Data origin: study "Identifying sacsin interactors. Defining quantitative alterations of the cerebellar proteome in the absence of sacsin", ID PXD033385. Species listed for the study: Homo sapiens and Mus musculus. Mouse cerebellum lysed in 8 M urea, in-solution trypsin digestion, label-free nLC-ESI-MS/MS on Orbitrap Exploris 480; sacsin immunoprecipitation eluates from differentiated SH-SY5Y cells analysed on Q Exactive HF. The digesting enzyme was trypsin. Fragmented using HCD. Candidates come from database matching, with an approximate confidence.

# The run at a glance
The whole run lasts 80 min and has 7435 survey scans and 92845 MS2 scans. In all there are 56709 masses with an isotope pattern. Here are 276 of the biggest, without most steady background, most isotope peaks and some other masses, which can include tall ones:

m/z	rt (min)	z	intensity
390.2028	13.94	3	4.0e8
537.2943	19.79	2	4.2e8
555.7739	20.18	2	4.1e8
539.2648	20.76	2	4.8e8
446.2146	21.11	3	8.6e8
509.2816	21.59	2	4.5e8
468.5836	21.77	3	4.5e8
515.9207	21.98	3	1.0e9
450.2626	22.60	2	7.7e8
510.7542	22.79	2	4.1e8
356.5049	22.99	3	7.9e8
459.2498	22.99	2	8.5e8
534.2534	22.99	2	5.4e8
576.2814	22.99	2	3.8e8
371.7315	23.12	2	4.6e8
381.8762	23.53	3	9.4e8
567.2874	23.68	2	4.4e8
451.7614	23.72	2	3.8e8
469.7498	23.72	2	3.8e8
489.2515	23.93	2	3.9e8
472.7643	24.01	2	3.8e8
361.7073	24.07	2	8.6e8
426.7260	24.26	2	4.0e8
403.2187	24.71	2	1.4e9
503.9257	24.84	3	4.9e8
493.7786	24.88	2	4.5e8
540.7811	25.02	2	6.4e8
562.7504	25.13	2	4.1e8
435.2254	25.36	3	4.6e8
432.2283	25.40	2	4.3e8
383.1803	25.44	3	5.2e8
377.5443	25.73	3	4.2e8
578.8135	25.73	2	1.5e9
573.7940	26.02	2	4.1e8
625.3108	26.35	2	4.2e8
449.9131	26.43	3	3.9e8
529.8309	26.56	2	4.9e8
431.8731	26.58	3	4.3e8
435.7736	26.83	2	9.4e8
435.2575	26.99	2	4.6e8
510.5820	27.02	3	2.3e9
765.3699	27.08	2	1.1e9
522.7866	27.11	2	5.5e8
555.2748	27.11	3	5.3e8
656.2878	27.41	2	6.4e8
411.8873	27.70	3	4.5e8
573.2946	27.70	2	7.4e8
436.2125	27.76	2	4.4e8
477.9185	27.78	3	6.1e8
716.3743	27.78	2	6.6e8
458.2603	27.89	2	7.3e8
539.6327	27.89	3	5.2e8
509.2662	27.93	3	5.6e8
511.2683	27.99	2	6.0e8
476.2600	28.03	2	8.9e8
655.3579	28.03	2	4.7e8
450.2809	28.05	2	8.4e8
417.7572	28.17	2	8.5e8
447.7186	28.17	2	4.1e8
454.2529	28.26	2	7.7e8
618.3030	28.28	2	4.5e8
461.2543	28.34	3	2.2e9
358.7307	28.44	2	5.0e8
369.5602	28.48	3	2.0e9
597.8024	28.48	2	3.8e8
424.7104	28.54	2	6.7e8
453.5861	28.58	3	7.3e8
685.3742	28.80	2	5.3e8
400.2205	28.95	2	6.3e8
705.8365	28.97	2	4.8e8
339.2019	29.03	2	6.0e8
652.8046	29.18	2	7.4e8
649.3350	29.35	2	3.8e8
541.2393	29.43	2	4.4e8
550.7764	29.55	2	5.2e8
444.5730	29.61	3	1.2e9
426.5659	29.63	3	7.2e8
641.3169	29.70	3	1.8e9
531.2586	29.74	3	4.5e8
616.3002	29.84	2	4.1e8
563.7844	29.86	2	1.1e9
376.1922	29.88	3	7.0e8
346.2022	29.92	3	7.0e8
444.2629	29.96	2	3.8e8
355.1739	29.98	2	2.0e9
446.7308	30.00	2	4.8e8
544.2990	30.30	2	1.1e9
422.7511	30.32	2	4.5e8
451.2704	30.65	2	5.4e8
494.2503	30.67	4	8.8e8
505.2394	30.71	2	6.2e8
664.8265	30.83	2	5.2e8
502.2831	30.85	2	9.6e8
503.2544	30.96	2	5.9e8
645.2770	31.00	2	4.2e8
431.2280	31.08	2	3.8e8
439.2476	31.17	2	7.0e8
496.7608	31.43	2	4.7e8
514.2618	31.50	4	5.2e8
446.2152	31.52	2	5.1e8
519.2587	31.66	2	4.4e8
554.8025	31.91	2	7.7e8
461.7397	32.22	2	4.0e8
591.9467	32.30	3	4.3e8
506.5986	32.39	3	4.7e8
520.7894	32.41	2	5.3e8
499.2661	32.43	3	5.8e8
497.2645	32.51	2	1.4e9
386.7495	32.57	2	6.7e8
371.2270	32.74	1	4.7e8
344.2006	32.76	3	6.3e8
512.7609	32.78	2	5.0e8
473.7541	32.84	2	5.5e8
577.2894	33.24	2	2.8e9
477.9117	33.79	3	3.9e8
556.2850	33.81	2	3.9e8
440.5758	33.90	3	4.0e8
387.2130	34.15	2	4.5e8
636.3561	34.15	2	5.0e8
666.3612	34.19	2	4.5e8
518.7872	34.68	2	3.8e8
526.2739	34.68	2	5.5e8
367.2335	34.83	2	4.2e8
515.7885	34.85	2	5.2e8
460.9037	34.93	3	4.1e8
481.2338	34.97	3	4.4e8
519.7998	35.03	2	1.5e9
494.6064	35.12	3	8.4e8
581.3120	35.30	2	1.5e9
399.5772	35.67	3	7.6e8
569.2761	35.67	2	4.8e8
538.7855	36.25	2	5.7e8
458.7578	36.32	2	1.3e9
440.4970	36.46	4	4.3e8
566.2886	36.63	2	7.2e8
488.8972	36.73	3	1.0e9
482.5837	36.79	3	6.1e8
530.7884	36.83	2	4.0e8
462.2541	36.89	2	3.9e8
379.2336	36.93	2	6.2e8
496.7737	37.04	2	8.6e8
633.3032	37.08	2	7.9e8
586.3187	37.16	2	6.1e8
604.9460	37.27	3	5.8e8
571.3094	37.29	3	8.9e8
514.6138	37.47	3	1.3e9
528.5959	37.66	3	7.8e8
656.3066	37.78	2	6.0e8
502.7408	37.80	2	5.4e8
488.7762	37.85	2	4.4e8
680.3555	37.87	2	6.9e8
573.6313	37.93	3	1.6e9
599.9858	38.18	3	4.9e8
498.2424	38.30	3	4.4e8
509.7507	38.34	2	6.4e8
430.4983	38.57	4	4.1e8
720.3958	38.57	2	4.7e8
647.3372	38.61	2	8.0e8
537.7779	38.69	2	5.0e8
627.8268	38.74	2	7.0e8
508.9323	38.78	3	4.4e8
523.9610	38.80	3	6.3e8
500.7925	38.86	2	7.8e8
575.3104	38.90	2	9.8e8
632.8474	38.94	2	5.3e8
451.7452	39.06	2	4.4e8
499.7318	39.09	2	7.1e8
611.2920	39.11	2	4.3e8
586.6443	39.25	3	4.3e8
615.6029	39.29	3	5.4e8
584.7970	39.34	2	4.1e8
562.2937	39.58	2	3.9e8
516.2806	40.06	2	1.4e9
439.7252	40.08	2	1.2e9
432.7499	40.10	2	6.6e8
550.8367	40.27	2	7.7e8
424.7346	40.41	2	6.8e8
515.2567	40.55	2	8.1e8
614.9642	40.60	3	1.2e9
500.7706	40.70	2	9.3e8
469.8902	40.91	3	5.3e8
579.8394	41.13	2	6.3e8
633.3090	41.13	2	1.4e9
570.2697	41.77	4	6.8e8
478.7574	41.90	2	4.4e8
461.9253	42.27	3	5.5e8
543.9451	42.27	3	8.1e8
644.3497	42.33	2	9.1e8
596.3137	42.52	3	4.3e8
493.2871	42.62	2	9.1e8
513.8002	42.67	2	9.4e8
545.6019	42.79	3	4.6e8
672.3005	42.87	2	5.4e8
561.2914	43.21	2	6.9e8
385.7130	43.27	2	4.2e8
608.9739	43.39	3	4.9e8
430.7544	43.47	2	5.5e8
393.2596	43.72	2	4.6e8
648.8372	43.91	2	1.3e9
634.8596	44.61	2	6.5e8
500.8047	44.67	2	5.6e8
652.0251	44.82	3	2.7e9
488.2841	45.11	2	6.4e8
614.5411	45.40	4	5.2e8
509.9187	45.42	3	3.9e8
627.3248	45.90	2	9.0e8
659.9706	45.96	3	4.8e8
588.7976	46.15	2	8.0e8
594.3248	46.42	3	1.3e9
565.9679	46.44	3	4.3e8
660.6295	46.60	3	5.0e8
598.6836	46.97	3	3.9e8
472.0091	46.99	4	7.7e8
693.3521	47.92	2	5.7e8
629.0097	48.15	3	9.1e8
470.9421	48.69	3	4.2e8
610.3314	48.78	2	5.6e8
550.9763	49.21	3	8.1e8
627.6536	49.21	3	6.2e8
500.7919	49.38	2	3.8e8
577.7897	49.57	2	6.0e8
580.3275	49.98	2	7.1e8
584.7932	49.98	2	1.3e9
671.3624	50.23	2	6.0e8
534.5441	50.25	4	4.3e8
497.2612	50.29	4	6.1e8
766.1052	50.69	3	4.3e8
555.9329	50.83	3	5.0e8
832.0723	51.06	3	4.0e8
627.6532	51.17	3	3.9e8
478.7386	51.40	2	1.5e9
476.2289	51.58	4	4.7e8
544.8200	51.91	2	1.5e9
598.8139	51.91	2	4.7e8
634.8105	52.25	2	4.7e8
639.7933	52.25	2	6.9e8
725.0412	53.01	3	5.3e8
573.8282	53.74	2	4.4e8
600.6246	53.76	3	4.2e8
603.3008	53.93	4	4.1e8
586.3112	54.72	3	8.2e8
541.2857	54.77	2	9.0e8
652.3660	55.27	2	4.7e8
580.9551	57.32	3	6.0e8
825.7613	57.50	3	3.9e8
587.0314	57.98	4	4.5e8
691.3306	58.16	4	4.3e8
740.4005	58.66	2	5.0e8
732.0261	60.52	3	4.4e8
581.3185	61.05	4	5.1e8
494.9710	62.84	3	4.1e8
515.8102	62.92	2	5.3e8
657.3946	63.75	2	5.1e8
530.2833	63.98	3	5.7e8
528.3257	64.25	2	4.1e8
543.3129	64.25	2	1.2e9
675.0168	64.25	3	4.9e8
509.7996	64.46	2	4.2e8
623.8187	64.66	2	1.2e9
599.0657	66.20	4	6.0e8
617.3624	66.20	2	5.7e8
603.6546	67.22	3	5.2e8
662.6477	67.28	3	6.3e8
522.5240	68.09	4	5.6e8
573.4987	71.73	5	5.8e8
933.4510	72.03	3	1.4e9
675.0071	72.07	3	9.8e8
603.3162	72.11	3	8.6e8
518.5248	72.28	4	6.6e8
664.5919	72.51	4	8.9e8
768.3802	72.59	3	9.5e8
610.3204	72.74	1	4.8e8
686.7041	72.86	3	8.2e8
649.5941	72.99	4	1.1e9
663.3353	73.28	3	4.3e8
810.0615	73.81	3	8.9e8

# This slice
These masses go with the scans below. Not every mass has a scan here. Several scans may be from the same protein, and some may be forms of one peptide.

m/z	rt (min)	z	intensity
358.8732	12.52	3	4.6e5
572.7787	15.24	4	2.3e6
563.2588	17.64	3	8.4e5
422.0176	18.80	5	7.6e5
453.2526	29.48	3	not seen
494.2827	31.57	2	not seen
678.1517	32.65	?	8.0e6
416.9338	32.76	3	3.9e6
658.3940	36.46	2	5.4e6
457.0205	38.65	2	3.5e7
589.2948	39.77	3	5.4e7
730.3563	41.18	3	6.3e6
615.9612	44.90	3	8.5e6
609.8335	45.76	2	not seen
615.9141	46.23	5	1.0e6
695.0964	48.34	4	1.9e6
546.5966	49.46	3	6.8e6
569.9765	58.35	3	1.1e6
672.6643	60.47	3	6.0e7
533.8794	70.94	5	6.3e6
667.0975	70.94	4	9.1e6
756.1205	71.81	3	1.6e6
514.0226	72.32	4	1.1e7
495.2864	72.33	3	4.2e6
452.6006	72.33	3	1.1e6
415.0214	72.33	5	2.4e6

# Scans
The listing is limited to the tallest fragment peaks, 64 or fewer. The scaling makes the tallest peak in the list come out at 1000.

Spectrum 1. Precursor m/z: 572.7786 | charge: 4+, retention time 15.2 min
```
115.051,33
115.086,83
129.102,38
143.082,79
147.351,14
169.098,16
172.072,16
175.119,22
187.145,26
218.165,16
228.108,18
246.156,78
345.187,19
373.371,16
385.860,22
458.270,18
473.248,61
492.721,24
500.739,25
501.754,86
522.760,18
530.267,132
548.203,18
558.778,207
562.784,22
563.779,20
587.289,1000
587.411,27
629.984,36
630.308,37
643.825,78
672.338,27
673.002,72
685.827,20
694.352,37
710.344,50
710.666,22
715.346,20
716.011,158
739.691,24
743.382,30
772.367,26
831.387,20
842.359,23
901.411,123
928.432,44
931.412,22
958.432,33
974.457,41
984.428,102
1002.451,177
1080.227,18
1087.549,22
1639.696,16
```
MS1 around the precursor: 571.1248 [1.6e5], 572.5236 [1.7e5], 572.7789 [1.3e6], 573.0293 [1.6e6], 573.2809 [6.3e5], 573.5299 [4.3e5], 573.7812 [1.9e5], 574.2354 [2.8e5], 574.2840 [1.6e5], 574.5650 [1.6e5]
Best match: AAEEARGSETLGGGGGGAAGTREAR (0.99)
Peak annotations:
m/z 115.051: int GG
m/z 115.086: a2
m/z 143.082: b2
m/z 172.072: int GGG
m/z 175.119: y1
m/z 246.156: y2
m/z 345.187: y6^2
m/z 473.248: y10^2
m/z 492.721: b10-18^2
m/z 501.754: y11^2
m/z 530.267: y12^2
m/z 558.778: y13^2
m/z 587.289: y14^2
m/z 629.984: y21^3
m/z 643.825: y15^2
m/z 672.338: y6-17
m/z 673.002: y22^3
m/z 694.352: y16^2
m/z 716.011: y23^3
m/z 739.691: y24^3
m/z 743.382: y7-17
m/z 772.367: b8
m/z 974.457: a10
m/z 984.428: b10-18
m/z 1002.451: b10

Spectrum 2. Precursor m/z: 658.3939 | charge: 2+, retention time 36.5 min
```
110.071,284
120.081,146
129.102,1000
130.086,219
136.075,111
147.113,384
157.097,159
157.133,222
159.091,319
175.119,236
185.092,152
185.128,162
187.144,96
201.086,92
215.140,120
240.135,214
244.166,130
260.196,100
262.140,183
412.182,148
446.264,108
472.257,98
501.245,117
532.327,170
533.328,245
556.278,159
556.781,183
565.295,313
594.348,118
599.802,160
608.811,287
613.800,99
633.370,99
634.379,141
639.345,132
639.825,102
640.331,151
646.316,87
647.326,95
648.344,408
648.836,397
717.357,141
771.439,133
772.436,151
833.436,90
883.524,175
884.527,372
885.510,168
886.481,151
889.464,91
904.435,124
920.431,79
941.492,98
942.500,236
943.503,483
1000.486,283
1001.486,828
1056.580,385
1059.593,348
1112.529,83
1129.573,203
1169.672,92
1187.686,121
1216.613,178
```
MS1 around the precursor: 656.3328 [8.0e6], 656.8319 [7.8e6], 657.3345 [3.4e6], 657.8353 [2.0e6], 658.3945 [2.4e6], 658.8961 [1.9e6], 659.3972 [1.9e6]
Best match: KKSDLEIELLK (0.99)
Peak annotations:
m/z 129.102: y1-18
m/z 130.086: y1-17
m/z 147.113: y1
m/z 260.196: y2
m/z 472.257: b8^2
m/z 594.348: y10^2
m/z 943.503: b8
m/z 1059.593: y9
m/z 1169.672: b10
m/z 1187.686: y10

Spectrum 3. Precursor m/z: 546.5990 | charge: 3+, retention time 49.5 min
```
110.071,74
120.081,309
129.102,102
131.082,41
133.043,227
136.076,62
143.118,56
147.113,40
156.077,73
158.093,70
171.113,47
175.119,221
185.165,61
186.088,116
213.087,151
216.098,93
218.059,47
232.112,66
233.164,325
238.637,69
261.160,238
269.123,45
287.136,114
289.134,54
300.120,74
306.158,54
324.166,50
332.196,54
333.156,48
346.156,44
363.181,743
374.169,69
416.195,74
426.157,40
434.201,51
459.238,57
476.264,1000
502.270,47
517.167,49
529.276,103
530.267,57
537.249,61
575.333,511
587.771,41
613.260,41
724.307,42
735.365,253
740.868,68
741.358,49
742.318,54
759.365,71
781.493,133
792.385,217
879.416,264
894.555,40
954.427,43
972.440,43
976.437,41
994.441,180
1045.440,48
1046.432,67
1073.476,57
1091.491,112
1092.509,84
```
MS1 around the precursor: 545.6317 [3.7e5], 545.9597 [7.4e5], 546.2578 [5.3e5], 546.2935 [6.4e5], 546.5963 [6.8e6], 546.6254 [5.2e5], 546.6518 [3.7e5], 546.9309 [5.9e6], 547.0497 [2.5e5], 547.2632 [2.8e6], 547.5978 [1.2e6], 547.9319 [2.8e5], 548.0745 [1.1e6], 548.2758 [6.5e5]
Best match: IFANTPDSGC[Carbamidomethyl]VLGMR (0.99)
Peak annotations:
m/z 120.081: Imm-F
m/z 133.043: Imm-C(cam)
m/z 143.118: int LG-28
m/z 158.093: y1-17
m/z 171.113: int LG
m/z 175.119: y1
m/z 186.088: int AN
m/z 213.087: int PD
m/z 216.098: int NT
m/z 218.059: int GC[Carbamidomethyl]
m/z 233.164: a2
m/z 238.637: y4^2
m/z 261.160: b2
m/z 269.123: int ANT-18
m/z 287.136: int ANT
m/z 289.134: y2-17
m/z 300.120: int PDS
m/z 306.158: y2
m/z 332.196: b3
m/z 333.156: int FAN
m/z 346.156: y3-17
m/z 363.181: y3
m/z 434.201: int FANT
m/z 459.238: y4-17
m/z 476.264: y4
m/z 517.167: int PDSGC[Carbamidomethyl]
m/z 529.276: b5-18
m/z 537.249: y10-18^2
m/z 575.333: y5
m/z 587.771: y11-18^2
m/z 735.365: y6
m/z 741.358: b7-18
m/z 759.365: b7
m/z 792.385: y7
m/z 879.416: y8
m/z 976.437: y9-18
m/z 994.441: y9
m/z 1045.440: b10-18
m/z 1046.432: b10-17
m/z 1073.476: y10-18
m/z 1091.491: y10

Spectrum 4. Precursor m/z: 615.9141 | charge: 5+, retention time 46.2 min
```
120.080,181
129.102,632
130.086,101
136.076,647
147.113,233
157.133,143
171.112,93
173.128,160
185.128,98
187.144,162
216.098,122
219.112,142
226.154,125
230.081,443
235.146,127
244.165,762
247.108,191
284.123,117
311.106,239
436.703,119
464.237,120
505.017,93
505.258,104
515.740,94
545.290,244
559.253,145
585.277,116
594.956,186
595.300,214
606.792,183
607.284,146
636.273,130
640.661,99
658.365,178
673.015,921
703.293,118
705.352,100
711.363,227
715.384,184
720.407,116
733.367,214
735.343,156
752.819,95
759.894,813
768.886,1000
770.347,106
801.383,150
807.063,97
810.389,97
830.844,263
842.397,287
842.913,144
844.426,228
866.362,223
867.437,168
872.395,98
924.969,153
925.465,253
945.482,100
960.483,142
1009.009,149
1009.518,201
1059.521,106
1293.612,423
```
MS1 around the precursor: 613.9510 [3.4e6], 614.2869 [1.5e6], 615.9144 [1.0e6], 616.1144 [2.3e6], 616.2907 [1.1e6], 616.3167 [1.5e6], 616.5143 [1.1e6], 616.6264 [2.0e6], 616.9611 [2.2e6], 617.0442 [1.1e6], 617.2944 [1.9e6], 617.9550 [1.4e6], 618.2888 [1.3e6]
Best match: TGRVMLGETNPADSKPGTIRGDFCIQVGR (0.90)
Peak annotations:
m/z 120.080: Imm-F
m/z 284.123: int PAD
m/z 464.237: b9-18^2
m/z 545.290: b5
m/z 640.661: y18^3
m/z 658.365: b6
m/z 673.015: y19^3
m/z 711.363: y13^2
m/z 715.384: b7
m/z 759.894: y14^2
m/z 844.426: b8
m/z 924.969: y17^2
m/z 925.465: y17^2+i
m/z 945.482: b9
m/z 960.483: y18^2
m/z 1009.009: y19^2
m/z 1009.518: y19^2+i
m/z 1059.521: b10

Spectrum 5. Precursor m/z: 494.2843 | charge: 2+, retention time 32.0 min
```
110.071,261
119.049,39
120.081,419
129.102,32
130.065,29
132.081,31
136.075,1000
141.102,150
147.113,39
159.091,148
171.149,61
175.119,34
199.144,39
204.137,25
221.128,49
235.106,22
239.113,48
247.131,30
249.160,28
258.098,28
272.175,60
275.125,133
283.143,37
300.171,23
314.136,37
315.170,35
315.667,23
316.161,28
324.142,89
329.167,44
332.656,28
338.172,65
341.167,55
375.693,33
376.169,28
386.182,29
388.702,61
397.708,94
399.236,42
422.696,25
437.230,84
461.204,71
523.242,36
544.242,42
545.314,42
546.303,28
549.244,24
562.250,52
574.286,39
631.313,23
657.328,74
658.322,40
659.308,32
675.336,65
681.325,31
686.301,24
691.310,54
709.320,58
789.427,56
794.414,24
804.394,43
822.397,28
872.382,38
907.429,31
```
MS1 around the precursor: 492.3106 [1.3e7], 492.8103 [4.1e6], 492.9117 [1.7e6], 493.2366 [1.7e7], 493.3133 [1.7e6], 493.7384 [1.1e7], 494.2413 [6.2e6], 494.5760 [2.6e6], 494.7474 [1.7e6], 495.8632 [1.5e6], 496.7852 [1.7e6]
Best match: VVMLGAGGVGK (0.90)
Peak annotations:
m/z 129.102: y1-18
m/z 147.113: y1
m/z 171.149: a2
m/z 199.144: b2
m/z 204.137: y2
m/z 789.427: y9

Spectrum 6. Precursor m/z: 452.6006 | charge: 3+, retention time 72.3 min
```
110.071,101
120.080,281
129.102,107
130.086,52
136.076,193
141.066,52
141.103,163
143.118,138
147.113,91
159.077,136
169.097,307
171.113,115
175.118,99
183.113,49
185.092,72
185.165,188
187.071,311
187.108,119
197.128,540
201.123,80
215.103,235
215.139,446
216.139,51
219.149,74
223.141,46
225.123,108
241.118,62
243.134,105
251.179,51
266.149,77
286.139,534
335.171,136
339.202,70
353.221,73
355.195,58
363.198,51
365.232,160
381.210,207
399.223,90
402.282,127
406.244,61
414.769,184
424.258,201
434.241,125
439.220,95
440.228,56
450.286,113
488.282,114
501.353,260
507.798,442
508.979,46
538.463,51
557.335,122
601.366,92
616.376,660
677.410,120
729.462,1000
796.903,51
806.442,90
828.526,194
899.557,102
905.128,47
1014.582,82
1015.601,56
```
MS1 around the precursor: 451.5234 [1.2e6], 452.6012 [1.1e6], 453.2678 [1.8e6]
Best match: ELVDAVLDVVRK (0.99)
Peak annotations:
m/z 129.102: y1-18
m/z 130.086: y1-17
m/z 143.118: int AV-28
m/z 147.113: y1
m/z 159.077: int DA-28
m/z 171.113: int AV
m/z 187.071: int DA
m/z 187.108: int VD-28
m/z 215.103: int VD
m/z 215.139: a2
m/z 225.123: b2-18
m/z 243.134: b2
m/z 251.179: y4^2
m/z 286.139: int VDA
m/z 365.232: y6^2
m/z 399.223: int LVDA
m/z 402.282: y3
m/z 414.769: y7^2
m/z 439.220: b4-18
m/z 450.286: y8^2
m/z 501.353: y4
m/z 507.798: y9^2
m/z 557.335: y10^2
m/z 616.376: y5
m/z 729.462: y6
m/z 828.526: y7
m/z 899.557: y8
m/z 1014.582: y9

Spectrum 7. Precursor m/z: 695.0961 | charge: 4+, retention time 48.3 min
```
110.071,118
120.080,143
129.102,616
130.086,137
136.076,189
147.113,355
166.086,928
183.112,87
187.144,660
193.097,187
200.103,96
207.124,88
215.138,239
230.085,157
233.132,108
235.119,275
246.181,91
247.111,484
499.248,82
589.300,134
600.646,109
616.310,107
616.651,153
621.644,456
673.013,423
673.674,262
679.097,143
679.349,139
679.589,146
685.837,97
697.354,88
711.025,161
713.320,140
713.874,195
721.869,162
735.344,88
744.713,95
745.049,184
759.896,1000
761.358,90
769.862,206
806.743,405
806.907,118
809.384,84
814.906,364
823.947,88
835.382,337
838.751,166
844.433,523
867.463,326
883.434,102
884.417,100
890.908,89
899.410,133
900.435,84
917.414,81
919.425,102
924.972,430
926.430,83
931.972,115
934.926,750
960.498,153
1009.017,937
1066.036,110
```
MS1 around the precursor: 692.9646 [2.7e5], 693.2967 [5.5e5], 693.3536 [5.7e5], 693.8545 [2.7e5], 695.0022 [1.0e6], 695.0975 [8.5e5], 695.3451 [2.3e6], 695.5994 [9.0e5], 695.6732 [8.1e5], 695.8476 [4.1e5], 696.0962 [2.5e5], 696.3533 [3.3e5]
Relative to scan 4, the neutral mass is about 298.18 Da lighter. The peaks in common include scan 4's y14^2, y17^2, y18^2, y19^2 and y19^3. Shifted by that mass: that scan's b5 to 247.111 (b2 here), b10 to 761.358 (b7 here).
Best match: VM[Oxidation]LGETNPADSKPGTIRGDFCIQVGR (0.90)
Peak annotations:
m/z 120.080: Imm-F
m/z 183.112: b2-64
m/z 247.111: b2
m/z 499.248: int PADSK
m/z 673.013: y19^3
m/z 679.097: parent-64^4
m/z 679.349: parent-64^4+i
m/z 697.354: b7-64
m/z 711.025: y20^3
m/z 744.713: y21^3
m/z 745.049: y21^3+i
m/z 759.896: y14^2
m/z 761.358: b7
m/z 806.743: y23^3
m/z 823.947: y15^2
m/z 844.433: y24^3
m/z 867.463: y16^2
m/z 883.434: b17-18^2
m/z 924.972: y17^2
m/z 960.498: y18^2
m/z 1009.017: y19^2
m/z 1066.036: y20^2

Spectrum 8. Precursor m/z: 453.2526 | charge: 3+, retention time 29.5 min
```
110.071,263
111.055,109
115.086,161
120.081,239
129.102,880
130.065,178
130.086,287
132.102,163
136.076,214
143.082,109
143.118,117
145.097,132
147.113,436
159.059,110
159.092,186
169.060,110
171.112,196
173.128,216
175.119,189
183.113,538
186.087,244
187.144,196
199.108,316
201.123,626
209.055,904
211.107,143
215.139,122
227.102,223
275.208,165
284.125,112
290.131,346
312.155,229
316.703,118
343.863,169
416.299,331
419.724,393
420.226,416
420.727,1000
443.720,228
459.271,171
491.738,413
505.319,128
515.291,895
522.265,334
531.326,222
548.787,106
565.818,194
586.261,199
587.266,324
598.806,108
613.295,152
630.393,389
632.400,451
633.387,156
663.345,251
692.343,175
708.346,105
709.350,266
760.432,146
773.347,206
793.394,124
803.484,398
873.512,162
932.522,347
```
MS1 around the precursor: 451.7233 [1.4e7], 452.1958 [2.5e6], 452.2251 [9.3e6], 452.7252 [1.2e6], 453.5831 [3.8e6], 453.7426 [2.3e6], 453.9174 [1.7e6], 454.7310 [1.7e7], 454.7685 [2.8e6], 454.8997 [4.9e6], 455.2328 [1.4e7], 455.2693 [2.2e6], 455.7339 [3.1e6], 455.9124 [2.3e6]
Best match: none found

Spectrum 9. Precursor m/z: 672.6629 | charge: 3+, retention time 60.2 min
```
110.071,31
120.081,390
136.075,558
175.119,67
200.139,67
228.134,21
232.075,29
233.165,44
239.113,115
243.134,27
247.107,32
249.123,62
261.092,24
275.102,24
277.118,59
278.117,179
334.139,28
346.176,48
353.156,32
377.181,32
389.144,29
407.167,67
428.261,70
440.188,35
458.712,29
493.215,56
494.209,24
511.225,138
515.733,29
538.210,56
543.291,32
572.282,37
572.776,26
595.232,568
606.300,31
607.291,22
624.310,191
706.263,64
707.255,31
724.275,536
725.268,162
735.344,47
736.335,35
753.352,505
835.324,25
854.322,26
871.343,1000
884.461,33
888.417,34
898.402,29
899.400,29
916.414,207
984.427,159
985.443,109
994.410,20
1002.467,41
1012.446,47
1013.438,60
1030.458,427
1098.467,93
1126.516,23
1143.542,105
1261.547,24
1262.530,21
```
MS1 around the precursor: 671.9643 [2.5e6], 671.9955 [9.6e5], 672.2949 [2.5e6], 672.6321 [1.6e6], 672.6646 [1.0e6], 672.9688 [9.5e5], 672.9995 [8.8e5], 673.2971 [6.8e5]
Best match: CCSGNLQLPPLSQRQSER (0.20); AC[Carbamidomethyl]ADATLSQITNNIDPVGR (0.05); another sequence or form (0.75)
Different peptides fit this precursor.
Peak annotations (first sequence):
m/z 175.119: y1
m/z 706.263: b7
m/z 898.402: b9-18
m/z 899.400: b9-18+i
m/z 916.414: b9
m/z 1013.438: b10
m/z 1126.516: b11

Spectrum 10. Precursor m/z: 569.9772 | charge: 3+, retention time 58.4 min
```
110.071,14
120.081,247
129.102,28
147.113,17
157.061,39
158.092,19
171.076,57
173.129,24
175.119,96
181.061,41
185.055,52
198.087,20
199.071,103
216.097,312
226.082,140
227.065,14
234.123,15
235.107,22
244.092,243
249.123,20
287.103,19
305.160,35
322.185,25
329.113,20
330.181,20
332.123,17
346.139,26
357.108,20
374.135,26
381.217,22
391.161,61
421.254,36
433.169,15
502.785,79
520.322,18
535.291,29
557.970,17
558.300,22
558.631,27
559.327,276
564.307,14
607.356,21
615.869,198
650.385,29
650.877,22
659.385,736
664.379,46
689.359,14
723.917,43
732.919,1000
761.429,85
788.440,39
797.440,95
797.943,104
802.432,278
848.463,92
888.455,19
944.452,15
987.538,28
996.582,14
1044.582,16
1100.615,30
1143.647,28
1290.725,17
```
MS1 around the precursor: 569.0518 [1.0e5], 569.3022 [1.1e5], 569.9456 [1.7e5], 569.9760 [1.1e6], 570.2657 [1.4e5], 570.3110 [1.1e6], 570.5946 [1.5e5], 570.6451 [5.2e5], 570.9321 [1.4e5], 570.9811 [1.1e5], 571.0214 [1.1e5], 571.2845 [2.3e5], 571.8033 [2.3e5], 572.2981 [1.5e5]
Best match: NEFSILRSPGSVVFR (0.99)
Peak annotations:
m/z 120.081: Imm-F
m/z 158.092: y1-17
m/z 175.119: y1
m/z 216.097: a2
m/z 226.082: b2-18
m/z 227.065: b2-17
m/z 235.107: int FS
m/z 244.092: b2
m/z 305.160: y2-17
m/z 322.185: y2
m/z 374.135: b3-17
m/z 381.217: y7^2
m/z 391.161: b3
m/z 421.254: y3
m/z 502.785: y9^2
m/z 520.322: y4
m/z 559.327: y10^2
m/z 564.307: parent-17^3
m/z 607.356: y5
m/z 615.869: y11^2
m/z 650.385: y12-18^2
m/z 650.877: y12-17^2
m/z 659.385: y12^2
m/z 664.379: y6
m/z 723.917: y13-18^2
m/z 732.919: y13^2
m/z 761.429: y7
m/z 788.440: y14-18^2
m/z 797.440: y14^2
m/z 797.943: y14^2+i
m/z 848.463: y8
m/z 987.538: y9-17
m/z 1100.615: y10-17

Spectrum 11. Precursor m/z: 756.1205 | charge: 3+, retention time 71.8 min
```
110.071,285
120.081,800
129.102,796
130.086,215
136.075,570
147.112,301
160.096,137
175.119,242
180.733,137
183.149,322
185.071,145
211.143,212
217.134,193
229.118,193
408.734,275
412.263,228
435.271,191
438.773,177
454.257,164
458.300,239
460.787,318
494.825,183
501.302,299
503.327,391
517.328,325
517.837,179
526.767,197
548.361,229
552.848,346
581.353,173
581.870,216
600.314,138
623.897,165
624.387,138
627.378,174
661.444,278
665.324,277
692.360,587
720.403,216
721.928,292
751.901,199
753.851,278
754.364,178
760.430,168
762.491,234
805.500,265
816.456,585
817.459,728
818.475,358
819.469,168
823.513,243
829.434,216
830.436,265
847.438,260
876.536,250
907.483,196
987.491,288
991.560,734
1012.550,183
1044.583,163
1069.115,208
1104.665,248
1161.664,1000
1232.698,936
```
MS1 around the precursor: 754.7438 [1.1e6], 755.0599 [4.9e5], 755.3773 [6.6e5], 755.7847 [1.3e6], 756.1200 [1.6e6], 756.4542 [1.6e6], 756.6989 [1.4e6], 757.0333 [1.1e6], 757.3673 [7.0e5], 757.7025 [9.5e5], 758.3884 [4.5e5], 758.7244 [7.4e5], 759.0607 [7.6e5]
Best match: KINRLPTPIAGLDNTILFLR with an M+1 precursor (0.99)
Peak annotations:
m/z 120.081: Imm-F
m/z 175.119: y1
m/z 412.263: b7^2
m/z 435.271: y3
m/z 438.773: y7^2
m/z 460.787: b8^2
m/z 517.328: b9^2
m/z 548.361: y4
m/z 552.848: b10^2
m/z 581.353: b11^2
m/z 661.444: y5
m/z 721.928: y13^2
m/z 762.491: y6
m/z 805.500: b7-18
m/z 823.513: b7
m/z 876.536: y7
m/z 991.560: y8
m/z 1069.115: y19^2
m/z 1161.664: y10
m/z 1232.698: y11

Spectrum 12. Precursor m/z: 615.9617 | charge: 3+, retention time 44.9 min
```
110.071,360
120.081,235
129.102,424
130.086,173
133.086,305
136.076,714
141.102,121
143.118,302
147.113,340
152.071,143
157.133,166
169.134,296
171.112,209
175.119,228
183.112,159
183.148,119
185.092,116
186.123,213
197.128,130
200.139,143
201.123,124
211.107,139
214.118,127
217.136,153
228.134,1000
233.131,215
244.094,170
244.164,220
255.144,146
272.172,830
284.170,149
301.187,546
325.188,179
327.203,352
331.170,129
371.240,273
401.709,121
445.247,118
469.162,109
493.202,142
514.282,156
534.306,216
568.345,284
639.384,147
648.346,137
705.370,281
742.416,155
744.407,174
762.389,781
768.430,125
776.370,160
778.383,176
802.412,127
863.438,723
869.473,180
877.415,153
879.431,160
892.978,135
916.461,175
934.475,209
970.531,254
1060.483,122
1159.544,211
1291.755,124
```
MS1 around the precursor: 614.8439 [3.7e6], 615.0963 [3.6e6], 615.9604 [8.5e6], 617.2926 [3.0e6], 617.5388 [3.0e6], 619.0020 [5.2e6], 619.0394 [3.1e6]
Best match: unknown

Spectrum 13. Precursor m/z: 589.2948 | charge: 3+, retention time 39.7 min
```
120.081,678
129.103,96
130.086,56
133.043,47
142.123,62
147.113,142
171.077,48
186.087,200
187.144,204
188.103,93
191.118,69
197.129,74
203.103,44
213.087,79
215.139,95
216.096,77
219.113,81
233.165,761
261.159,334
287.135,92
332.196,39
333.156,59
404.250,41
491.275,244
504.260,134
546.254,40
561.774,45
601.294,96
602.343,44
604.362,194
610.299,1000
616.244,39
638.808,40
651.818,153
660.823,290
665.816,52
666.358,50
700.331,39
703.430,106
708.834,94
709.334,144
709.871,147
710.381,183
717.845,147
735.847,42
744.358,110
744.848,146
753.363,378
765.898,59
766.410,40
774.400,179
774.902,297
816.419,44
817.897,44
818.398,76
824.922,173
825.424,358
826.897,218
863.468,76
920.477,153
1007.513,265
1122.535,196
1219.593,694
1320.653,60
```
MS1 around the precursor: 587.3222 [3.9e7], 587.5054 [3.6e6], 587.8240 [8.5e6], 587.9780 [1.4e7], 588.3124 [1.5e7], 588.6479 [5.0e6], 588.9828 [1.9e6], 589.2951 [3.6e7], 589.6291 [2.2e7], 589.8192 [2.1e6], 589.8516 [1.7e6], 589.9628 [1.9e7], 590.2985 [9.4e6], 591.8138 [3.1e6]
Relative to scan 3, the neutral mass is about 128.09 Da heavier. The peaks in common include scan 3's b2 and b3. Shifted by that mass: scan 3's y3 to 491.275 (y4 here), y4 to 604.362 (y5 here), y5 to 703.430 (y6 here), y7 to 920.477 (y8 here), y8 to 1007.513 (y9 here).
Best match: IFANTPDSGC[Carbamidomethyl]VLGMRK (0.99)
Peak annotations:
m/z 120.081: Imm-F
m/z 129.103: y1-18
m/z 130.086: y1-17
m/z 133.043: Imm-C(cam)
m/z 147.113: y1
m/z 186.087: int AN
m/z 188.103: int NT-28
m/z 191.118: int FA-28
m/z 213.087: int PD
m/z 216.096: int NT
m/z 219.113: int FA
m/z 233.165: a2
m/z 261.159: b2
m/z 287.135: int ANT
m/z 332.196: b3
m/z 333.156: int FAN
m/z 491.275: y4
m/z 504.260: y9^2
m/z 561.774: y10^2
m/z 601.294: y11-18^2
m/z 604.362: y5
m/z 610.299: y11^2
m/z 651.818: y12-18^2
m/z 660.823: y12^2
m/z 703.430: y6
m/z 708.834: y13-18^2
m/z 709.334: y13-17^2
m/z 717.845: y13^2
m/z 744.358: y14-18^2
m/z 744.848: y14-17^2
m/z 753.363: y14^2
m/z 817.897: y15-18^2
m/z 818.398: y15-18^2+i
m/z 826.897: y15^2
m/z 920.477: y8
m/z 1007.513: y9
m/z 1122.535: y10
m/z 1219.593: y11

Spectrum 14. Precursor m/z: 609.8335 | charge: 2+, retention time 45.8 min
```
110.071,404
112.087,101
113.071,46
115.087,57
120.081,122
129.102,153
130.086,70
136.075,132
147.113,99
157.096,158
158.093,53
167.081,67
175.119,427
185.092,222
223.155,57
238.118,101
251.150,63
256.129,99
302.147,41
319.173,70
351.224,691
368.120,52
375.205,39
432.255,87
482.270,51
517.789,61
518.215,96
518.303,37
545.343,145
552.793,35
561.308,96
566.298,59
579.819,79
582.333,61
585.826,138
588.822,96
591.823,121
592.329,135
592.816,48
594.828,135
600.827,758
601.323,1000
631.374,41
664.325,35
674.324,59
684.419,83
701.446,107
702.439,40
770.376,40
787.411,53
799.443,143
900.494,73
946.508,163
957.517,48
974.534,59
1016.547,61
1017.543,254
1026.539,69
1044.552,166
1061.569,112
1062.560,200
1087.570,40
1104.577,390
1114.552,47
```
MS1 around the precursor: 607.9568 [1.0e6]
Best match: PSAFDRILGSR (0.99)
Peak annotations:
m/z 112.087: Imm-R-17
m/z 120.081: Imm-F
m/z 157.096: a2
m/z 158.093: y1-17
m/z 167.081: b2-18
m/z 175.119: y1
m/z 185.092: b2
m/z 238.118: b3-18
m/z 256.129: b3
m/z 302.147: y3-17
m/z 319.173: y3
m/z 351.224: y6^2
m/z 432.255: y4
m/z 482.270: y8^2
m/z 517.789: y9^2
m/z 518.215: b5
m/z 545.343: y5
m/z 552.793: y10-17^2
m/z 561.308: y10^2
m/z 600.827: parent-18^2
m/z 601.323: parent-17^2
m/z 674.324: b6
m/z 684.419: y6-17
m/z 701.446: y6
m/z 770.376: b7-17
m/z 787.411: b7
m/z 799.443: y7-17
m/z 900.494: b8
m/z 946.508: y8-17
m/z 957.517: b9
m/z 1016.547: y9-18
m/z 1017.543: y9-17
m/z 1026.539: b10-18
m/z 1044.552: b10
m/z 1104.577: y10-17

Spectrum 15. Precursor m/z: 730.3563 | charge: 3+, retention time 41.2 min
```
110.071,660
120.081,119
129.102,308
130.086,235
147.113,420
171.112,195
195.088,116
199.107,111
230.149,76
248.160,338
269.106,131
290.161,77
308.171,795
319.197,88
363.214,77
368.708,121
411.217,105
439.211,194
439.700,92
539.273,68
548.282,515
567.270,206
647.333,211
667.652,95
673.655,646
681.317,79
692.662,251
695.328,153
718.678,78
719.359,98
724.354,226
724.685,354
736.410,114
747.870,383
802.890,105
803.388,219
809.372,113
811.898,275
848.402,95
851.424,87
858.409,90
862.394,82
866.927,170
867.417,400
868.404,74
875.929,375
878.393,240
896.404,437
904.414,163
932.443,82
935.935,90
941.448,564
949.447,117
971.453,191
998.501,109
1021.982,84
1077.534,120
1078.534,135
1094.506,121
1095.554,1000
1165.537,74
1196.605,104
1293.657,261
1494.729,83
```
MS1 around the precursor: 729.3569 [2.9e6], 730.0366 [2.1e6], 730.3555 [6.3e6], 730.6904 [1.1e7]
Best match: LGHMQQGGSPTPFDRNFATK (0.99)
Peak annotations:
m/z 110.071: Imm-H
m/z 120.081: Imm-F
m/z 129.102: y1-18
m/z 130.086: y1-17
m/z 147.113: y1
m/z 171.112: b2
m/z 195.088: int GH
m/z 199.107: int PT
m/z 230.149: y2-18
m/z 248.160: y2
m/z 269.106: int HM
m/z 290.161: b3-18
m/z 308.171: b3
m/z 319.197: y3
m/z 368.708: y6^2
m/z 411.217: a4
m/z 439.211: b4
m/z 439.700: b9-18^2
m/z 539.273: y9-18^2
m/z 548.282: y9^2
m/z 567.270: b5
m/z 647.333: y11^2
m/z 673.655: y18^3
m/z 692.662: y19^3
m/z 695.328: b6
m/z 719.359: y13^2
m/z 724.354: parent-18^3
m/z 724.685: parent-17^3
m/z 736.410: y6
m/z 747.870: y14^2
m/z 802.890: y15-18^2
m/z 803.388: y15-17^2
m/z 809.372: b8
m/z 811.898: y15^2
m/z 862.394: b16^2
m/z 866.927: y16-18^2
m/z 867.417: y16-17^2
m/z 868.404: a9
m/z 875.929: y16^2
m/z 878.393: b9-18
m/z 896.404: b9
m/z 932.443: y17-18^2
m/z 935.935: b17^2
m/z 941.448: y17^2
m/z 971.453: b18^2
m/z 998.501: y8
m/z 1021.982: b19^2
m/z 1078.534: y9-17
m/z 1094.506: b11
m/z 1095.554: y9
m/z 1196.605: y10
m/z 1293.657: y11
m/z 1494.729: y14

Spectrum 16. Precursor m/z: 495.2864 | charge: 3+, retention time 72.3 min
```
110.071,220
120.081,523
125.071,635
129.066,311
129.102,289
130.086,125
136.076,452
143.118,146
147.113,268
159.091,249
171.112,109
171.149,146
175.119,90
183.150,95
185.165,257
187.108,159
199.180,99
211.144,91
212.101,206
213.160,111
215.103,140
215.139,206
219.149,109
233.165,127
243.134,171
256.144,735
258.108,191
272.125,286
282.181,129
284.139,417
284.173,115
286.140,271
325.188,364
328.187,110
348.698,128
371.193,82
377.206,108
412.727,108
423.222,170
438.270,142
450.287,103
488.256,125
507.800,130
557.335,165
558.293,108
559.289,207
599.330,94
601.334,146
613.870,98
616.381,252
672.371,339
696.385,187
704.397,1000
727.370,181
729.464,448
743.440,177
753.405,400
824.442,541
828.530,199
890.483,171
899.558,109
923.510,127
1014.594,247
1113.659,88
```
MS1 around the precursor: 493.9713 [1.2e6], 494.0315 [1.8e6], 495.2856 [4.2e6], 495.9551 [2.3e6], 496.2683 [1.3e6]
Relative to scan 6, this peptide measures about 128.06 Da heavier. The peaks in common include scan 6's y5, y6, y7, y8, y8^2, y9, y9^2 and y10^2. Moved by the same mass: that scan's b2 to 371.193 (b4 here).
Best match: GAELVDAVLDVVRK (0.99)
Peak annotations:
m/z 129.066: b2
m/z 129.102: y1-18
m/z 130.086: y1-17
m/z 147.113: y1
m/z 258.108: b3
m/z 371.193: b4
m/z 450.287: y8^2
m/z 507.800: y9^2
m/z 557.335: y10^2
m/z 613.870: y11^2
m/z 616.381: y5
m/z 729.464: y6
m/z 828.530: y7
m/z 899.558: y8
m/z 1014.594: y9
m/z 1113.659: y10

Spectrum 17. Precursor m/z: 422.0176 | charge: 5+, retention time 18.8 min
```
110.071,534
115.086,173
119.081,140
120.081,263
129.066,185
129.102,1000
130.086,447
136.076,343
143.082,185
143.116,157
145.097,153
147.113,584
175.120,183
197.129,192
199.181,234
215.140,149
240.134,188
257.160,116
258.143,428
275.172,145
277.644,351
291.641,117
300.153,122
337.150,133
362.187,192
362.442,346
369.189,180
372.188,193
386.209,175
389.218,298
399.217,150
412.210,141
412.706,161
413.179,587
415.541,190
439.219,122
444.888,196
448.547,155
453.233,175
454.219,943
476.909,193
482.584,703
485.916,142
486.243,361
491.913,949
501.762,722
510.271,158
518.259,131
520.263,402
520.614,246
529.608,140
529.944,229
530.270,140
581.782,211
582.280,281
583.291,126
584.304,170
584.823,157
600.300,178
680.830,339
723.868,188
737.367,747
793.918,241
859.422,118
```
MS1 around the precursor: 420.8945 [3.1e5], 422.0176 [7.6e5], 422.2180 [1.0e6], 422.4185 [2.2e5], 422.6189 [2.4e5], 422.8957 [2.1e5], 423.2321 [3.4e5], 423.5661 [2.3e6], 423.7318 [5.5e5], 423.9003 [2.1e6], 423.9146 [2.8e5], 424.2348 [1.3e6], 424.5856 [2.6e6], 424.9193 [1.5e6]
Best match: SSRNHQDLHRELLMNQK (0.99)
Peak annotations:
m/z 110.071: Imm-H
m/z 129.102: y1-18
m/z 130.086: y1-17
m/z 147.113: y1
m/z 257.160: y2-18
m/z 258.143: y2-17
m/z 275.172: y2
m/z 291.641: b5^2
m/z 372.188: y3-17
m/z 389.218: y3
m/z 413.179: b7^2
m/z 454.219: b11^3
m/z 491.913: b12^3
m/z 520.263: y4
m/z 529.608: b13^3
m/z 529.944: b13^3+i
m/z 582.280: b5
m/z 584.823: y9^2
m/z 680.830: b11^2
m/z 737.367: b12^2
m/z 793.918: b13^2
m/z 859.422: b14^2

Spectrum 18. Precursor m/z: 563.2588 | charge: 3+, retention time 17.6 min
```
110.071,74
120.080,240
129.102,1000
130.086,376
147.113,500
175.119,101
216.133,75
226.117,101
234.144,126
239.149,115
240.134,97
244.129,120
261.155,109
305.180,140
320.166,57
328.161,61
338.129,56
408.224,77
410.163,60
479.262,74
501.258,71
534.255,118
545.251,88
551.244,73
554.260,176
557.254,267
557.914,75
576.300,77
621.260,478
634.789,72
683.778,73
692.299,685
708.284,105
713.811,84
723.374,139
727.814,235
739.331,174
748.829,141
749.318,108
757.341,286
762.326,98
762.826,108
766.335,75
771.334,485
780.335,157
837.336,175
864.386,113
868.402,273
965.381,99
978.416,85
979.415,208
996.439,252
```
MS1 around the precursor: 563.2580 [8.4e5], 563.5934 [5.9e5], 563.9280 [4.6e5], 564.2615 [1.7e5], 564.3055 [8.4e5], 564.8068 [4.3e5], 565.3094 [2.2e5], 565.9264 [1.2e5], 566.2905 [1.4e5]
Best match: RYGEDSEQFRDASK (0.99)
Peak annotations:
m/z 120.080: Imm-F
m/z 129.102: y1-18
m/z 130.086: y1-17
m/z 147.113: y1
m/z 216.133: y2-18
m/z 234.144: y2
m/z 305.180: y3
m/z 320.166: b2
m/z 410.163: b7-18^2
m/z 534.255: y9^2
m/z 557.254: parent-18^3
m/z 576.300: y5
m/z 621.260: b5
m/z 634.789: b10^2
m/z 683.778: b11-17^2
m/z 692.299: b11^2
m/z 708.284: b6
m/z 723.374: y6
m/z 727.814: b12^2
m/z 757.341: y13-18^2
m/z 762.326: b13-18^2
m/z 762.826: b13-17^2
m/z 766.335: y13^2
m/z 771.334: b13^2
m/z 837.336: b7
m/z 965.381: b8

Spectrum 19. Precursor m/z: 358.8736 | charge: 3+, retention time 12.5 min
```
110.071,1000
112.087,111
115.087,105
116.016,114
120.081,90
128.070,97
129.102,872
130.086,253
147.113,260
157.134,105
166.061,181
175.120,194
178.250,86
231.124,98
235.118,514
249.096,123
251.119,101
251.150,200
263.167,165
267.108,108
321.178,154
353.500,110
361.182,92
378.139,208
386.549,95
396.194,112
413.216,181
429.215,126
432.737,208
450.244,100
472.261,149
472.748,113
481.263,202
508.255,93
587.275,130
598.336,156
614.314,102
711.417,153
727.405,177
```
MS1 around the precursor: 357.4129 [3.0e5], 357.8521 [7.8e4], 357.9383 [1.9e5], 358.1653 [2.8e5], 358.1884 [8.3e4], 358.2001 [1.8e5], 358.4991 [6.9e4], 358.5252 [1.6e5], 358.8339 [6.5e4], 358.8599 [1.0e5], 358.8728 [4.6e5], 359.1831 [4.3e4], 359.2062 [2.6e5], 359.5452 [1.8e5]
Best match: unknown

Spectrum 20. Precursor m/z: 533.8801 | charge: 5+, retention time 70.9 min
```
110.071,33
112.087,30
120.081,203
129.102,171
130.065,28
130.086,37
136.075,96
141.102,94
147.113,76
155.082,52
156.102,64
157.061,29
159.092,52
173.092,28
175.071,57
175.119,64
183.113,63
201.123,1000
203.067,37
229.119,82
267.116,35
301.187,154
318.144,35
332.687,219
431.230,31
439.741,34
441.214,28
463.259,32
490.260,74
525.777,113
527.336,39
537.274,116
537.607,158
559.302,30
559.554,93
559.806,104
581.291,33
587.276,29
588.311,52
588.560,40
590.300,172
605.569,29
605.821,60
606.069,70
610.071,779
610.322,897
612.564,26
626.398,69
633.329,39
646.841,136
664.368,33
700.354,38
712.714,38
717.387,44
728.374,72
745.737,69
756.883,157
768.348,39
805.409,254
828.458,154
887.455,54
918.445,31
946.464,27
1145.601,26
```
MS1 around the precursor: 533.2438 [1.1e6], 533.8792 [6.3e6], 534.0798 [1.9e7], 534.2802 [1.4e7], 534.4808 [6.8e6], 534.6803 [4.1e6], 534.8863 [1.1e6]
Best match: DISDVERLKPGYLEATVDWFRR (0.99)
Peak annotations:
m/z 112.087: Imm-R-17
m/z 120.081: Imm-F
m/z 136.075: Imm-Y
m/z 155.082: int PG
m/z 159.092: Imm-W
m/z 173.092: int AT
m/z 175.071: int SD-28
m/z 175.119: y1
m/z 201.123: a2
m/z 203.067: int SD
m/z 229.119: b2
m/z 318.144: int PGY
m/z 332.687: y4^2
m/z 431.230: int PGYL
m/z 490.260: y7^2
m/z 525.777: y8^2
m/z 537.274: y13^3
m/z 537.607: y13^3+i
m/z 581.291: y9-18^2
m/z 590.300: y9^2
m/z 605.821: b11^2
m/z 646.841: y10^2
m/z 664.368: y4
m/z 712.714: y17^3
m/z 728.374: y11^2
m/z 745.737: y18^3
m/z 756.883: y12^2
m/z 805.409: y13^2

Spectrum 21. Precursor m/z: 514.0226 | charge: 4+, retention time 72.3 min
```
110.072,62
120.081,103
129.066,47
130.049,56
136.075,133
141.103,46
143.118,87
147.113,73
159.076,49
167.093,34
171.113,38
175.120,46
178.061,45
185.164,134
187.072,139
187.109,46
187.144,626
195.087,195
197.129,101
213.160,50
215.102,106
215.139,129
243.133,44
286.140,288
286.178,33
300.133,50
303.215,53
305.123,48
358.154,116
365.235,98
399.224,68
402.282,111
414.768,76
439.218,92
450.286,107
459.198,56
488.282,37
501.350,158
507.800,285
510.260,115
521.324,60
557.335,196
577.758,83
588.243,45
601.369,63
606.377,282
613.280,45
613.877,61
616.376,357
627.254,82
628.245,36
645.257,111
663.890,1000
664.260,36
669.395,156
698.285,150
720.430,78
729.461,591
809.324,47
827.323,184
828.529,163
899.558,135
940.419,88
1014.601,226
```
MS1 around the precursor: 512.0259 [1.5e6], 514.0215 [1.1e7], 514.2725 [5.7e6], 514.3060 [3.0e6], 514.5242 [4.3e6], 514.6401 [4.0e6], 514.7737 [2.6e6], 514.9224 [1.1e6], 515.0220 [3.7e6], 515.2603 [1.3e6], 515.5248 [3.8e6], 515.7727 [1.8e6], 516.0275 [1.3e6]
Relative to scan 16, this peptide measures about 569.22 Da heavier. The peaks in common include that scan's y6, y7, y8, y8^2, y9, y9^2, y10^2 and y11^2. Moved by the same mass: that scan's b3 to 827.323 (b8 here), b4 to 940.419 (b9 here).
Best match: GHYTEGAE[Dehydrated]LVDAVLDVVRK (0.85); another sequence or form (0.15)
Peak annotations:
m/z 110.072: Imm-H
m/z 129.066: int GA
m/z 136.075: Imm-Y
m/z 143.118: int AV-28
m/z 147.113: y1
m/z 159.076: int EG-28
m/z 167.093: a2
m/z 171.113: int AV
m/z 185.164: int LV-28
m/z 187.072: int EG
m/z 187.109: int VD-28
m/z 195.087: b2
m/z 213.160: int LV
m/z 215.102: int VD
m/z 286.140: int VDA
m/z 303.215: y2
m/z 358.154: b3
m/z 365.235: y6^2
m/z 399.224: int LVDA
m/z 402.282: y3
m/z 414.768: y7^2
m/z 439.218: int E[Dehydrated]LVD
m/z 450.286: y8^2
m/z 459.198: b4
m/z 501.350: y4
m/z 507.800: y9^2
m/z 557.335: y10^2
m/z 577.758: b11^2
m/z 588.243: b5
m/z 613.280: b12^2
m/z 613.877: y11^2
m/z 616.376: y5
m/z 627.254: b6-18
m/z 645.257: b6
m/z 669.395: y12^2
m/z 698.285: b7-18
m/z 729.461: y6
m/z 809.324: b8-18
m/z 827.323: b8
m/z 828.529: y7
m/z 899.558: y8
m/z 940.419: b9
m/z 1014.601: y9

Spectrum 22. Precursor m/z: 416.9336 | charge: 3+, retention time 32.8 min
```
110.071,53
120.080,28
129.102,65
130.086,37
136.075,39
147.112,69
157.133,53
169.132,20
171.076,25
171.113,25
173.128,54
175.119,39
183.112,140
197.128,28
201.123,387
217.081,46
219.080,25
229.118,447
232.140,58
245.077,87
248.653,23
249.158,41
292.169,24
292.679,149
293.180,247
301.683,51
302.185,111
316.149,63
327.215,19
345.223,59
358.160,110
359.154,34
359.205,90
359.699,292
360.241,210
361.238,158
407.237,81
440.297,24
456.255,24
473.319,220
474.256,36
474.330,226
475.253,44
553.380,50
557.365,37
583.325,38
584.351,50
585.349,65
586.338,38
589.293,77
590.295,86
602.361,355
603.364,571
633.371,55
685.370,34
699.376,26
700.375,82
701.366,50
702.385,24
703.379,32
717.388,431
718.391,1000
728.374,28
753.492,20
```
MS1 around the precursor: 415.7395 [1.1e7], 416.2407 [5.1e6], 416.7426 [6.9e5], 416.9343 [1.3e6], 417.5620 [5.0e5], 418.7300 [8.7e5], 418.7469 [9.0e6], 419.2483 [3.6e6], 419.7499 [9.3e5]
Best match: ARVLLLSHLAR (0.90)
Peak annotations:
m/z 110.071: Imm-H
m/z 175.119: y1
m/z 248.653: y4^2
m/z 292.169: y5^2
m/z 327.215: b3
m/z 440.297: b4
m/z 553.380: b5
m/z 583.325: y5
m/z 753.492: b7

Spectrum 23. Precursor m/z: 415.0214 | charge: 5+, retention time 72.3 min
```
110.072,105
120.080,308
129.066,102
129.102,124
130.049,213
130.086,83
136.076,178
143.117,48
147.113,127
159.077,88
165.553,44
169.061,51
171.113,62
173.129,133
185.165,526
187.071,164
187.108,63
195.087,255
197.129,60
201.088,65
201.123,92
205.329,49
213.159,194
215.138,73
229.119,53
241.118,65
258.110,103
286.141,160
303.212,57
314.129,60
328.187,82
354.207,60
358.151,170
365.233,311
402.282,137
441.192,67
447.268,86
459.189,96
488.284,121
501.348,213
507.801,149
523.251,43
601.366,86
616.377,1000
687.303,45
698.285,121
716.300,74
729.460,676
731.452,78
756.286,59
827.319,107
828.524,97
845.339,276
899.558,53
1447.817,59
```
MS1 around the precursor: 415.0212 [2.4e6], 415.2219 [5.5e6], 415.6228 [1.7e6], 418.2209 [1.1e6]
Compared with scan 21, this peptide measures about 18.01 Da heavier. Shared peaks include that scan's y3, y4, y5, y6, y6^2, y7, y8 and y9^2. Moved by the same mass: that scan's b8 to 845.339.
Best match: GHYTEGAELVDAVLDVVRK (0.99)
Peak annotations:
m/z 110.072: Imm-H
m/z 129.066: int GA
m/z 129.102: y1-18
m/z 130.086: y1-17
m/z 136.076: Imm-Y
m/z 143.117: int AV-28
m/z 147.113: y1
m/z 159.077: int EG-28
m/z 169.061: int EG-18
m/z 171.113: int AV
m/z 185.165: int LV-28
m/z 187.071: int EG
m/z 195.087: b2
m/z 201.088: int AE
m/z 201.123: int LD-28
m/z 213.159: int LV
m/z 229.119: int LD
m/z 258.110: int EGA
m/z 286.141: int VDA
m/z 303.212: y2
m/z 314.129: b6-18^2
m/z 328.187: int LVD
m/z 358.151: b3
m/z 365.233: y6^2
m/z 402.282: y3
m/z 441.192: b4-18
m/z 501.348: y4
m/z 507.801: y9^2
m/z 616.377: y5
m/z 698.285: b7-18
m/z 716.300: b7
m/z 729.460: y6
m/z 827.319: b8-18
m/z 828.524: y7
m/z 845.339: b8
m/z 899.558: y8

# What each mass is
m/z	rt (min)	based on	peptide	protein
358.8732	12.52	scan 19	unknown	-
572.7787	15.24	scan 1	AAEEARGSETLGGGGGGAAGTREAR	Slc6a11
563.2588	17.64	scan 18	RYGEDSEQFRDASK	Atp6ap2
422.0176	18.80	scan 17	SSRNHQDLHRELLMNQK	Fam107b
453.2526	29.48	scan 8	unknown	-
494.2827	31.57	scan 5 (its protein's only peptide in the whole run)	VVMLGAGGVGK	Rit2 (rests on one peptide)
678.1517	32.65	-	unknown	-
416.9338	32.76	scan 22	ARVLLLSHLAR	Sec63
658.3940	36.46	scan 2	KKSDLEIELLK	Fam107b
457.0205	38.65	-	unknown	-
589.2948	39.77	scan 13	IFANTPDSGC[Carbamidomethyl]VLGMRK	Pfkm
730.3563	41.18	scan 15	LGHMQQGGSPTPFDRNFATK	Pfkm
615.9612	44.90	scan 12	unknown	-
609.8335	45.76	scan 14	PSAFDRILGSR	Pfkm
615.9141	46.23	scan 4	TGRVMLGETNPADSKPGTIRGDFCIQVGR	Nme1nme2 (or a close relative)
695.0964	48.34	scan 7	VM[Oxidation]LGETNPADSKPGTIRGDFCIQVGR	Nme1nme2 (or a close relative)
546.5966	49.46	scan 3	IFANTPDSGC[Carbamidomethyl]VLGMR	Pfkm
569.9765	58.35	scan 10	NEFSILRSPGSVVFR	Atp6ap2
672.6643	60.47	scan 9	CCSGNLQLPPLSQRQSER (only a guess)	PDE4B, if the peptide is right
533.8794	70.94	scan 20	DISDVERLKPGYLEATVDWFRR	Ppa1
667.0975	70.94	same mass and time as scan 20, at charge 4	DISDVERLKPGYLEATVDWFRR	Ppa1
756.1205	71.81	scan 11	KINRLPTPIAGLDNTILFLR with an M+1 precursor	Limch1
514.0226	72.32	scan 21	GHYTEGAE[Dehydrated]LVDAVLDVVRK	Tubb4a (or a close relative)
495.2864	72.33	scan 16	GAELVDAVLDVVRK	Tubb4a (or a close relative)
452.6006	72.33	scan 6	ELVDAVLDVVRK	Tubb4a (or a close relative)
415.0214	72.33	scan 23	GHYTEGAELVDAVLDVVRK	Tubb4a (or a close relative)

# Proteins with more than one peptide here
- Scans 2 and 17: 2 peptides of Protein FAM107B (Fam107b, Q3TGF2). These scans cover residues 26-42 and 76-86 of its 131 residues.
- Scans 3, 13, 14 and 15: 4 peptides of ATP-dependent 6-phosphofructokinase, muscle type (Pfkm, P47857). These scans cover residues 305-315, 659-678 and 700-715 of its 780 residues.
- Scans 4 and 7: 2 peptides of Nucleoside diphosphate kinase (Nme1nme2, E9PZF0). These scans cover residues 86-114 of its 267 residues. Each could also come from a close relative.
- Scans 6, 16, 21 and 23: 3 peptides of Tubulin beta-4A chain (Tubb4a, Q9D6F9). These scans cover residues 104-122 of its 444 residues. Each could also come from a close relative.
- Scans 10 and 18: 2 peptides of Renin receptor (Atp6ap2, Q9CYN9). These scans cover residues 18-32 and 226-239 of its 350 residues.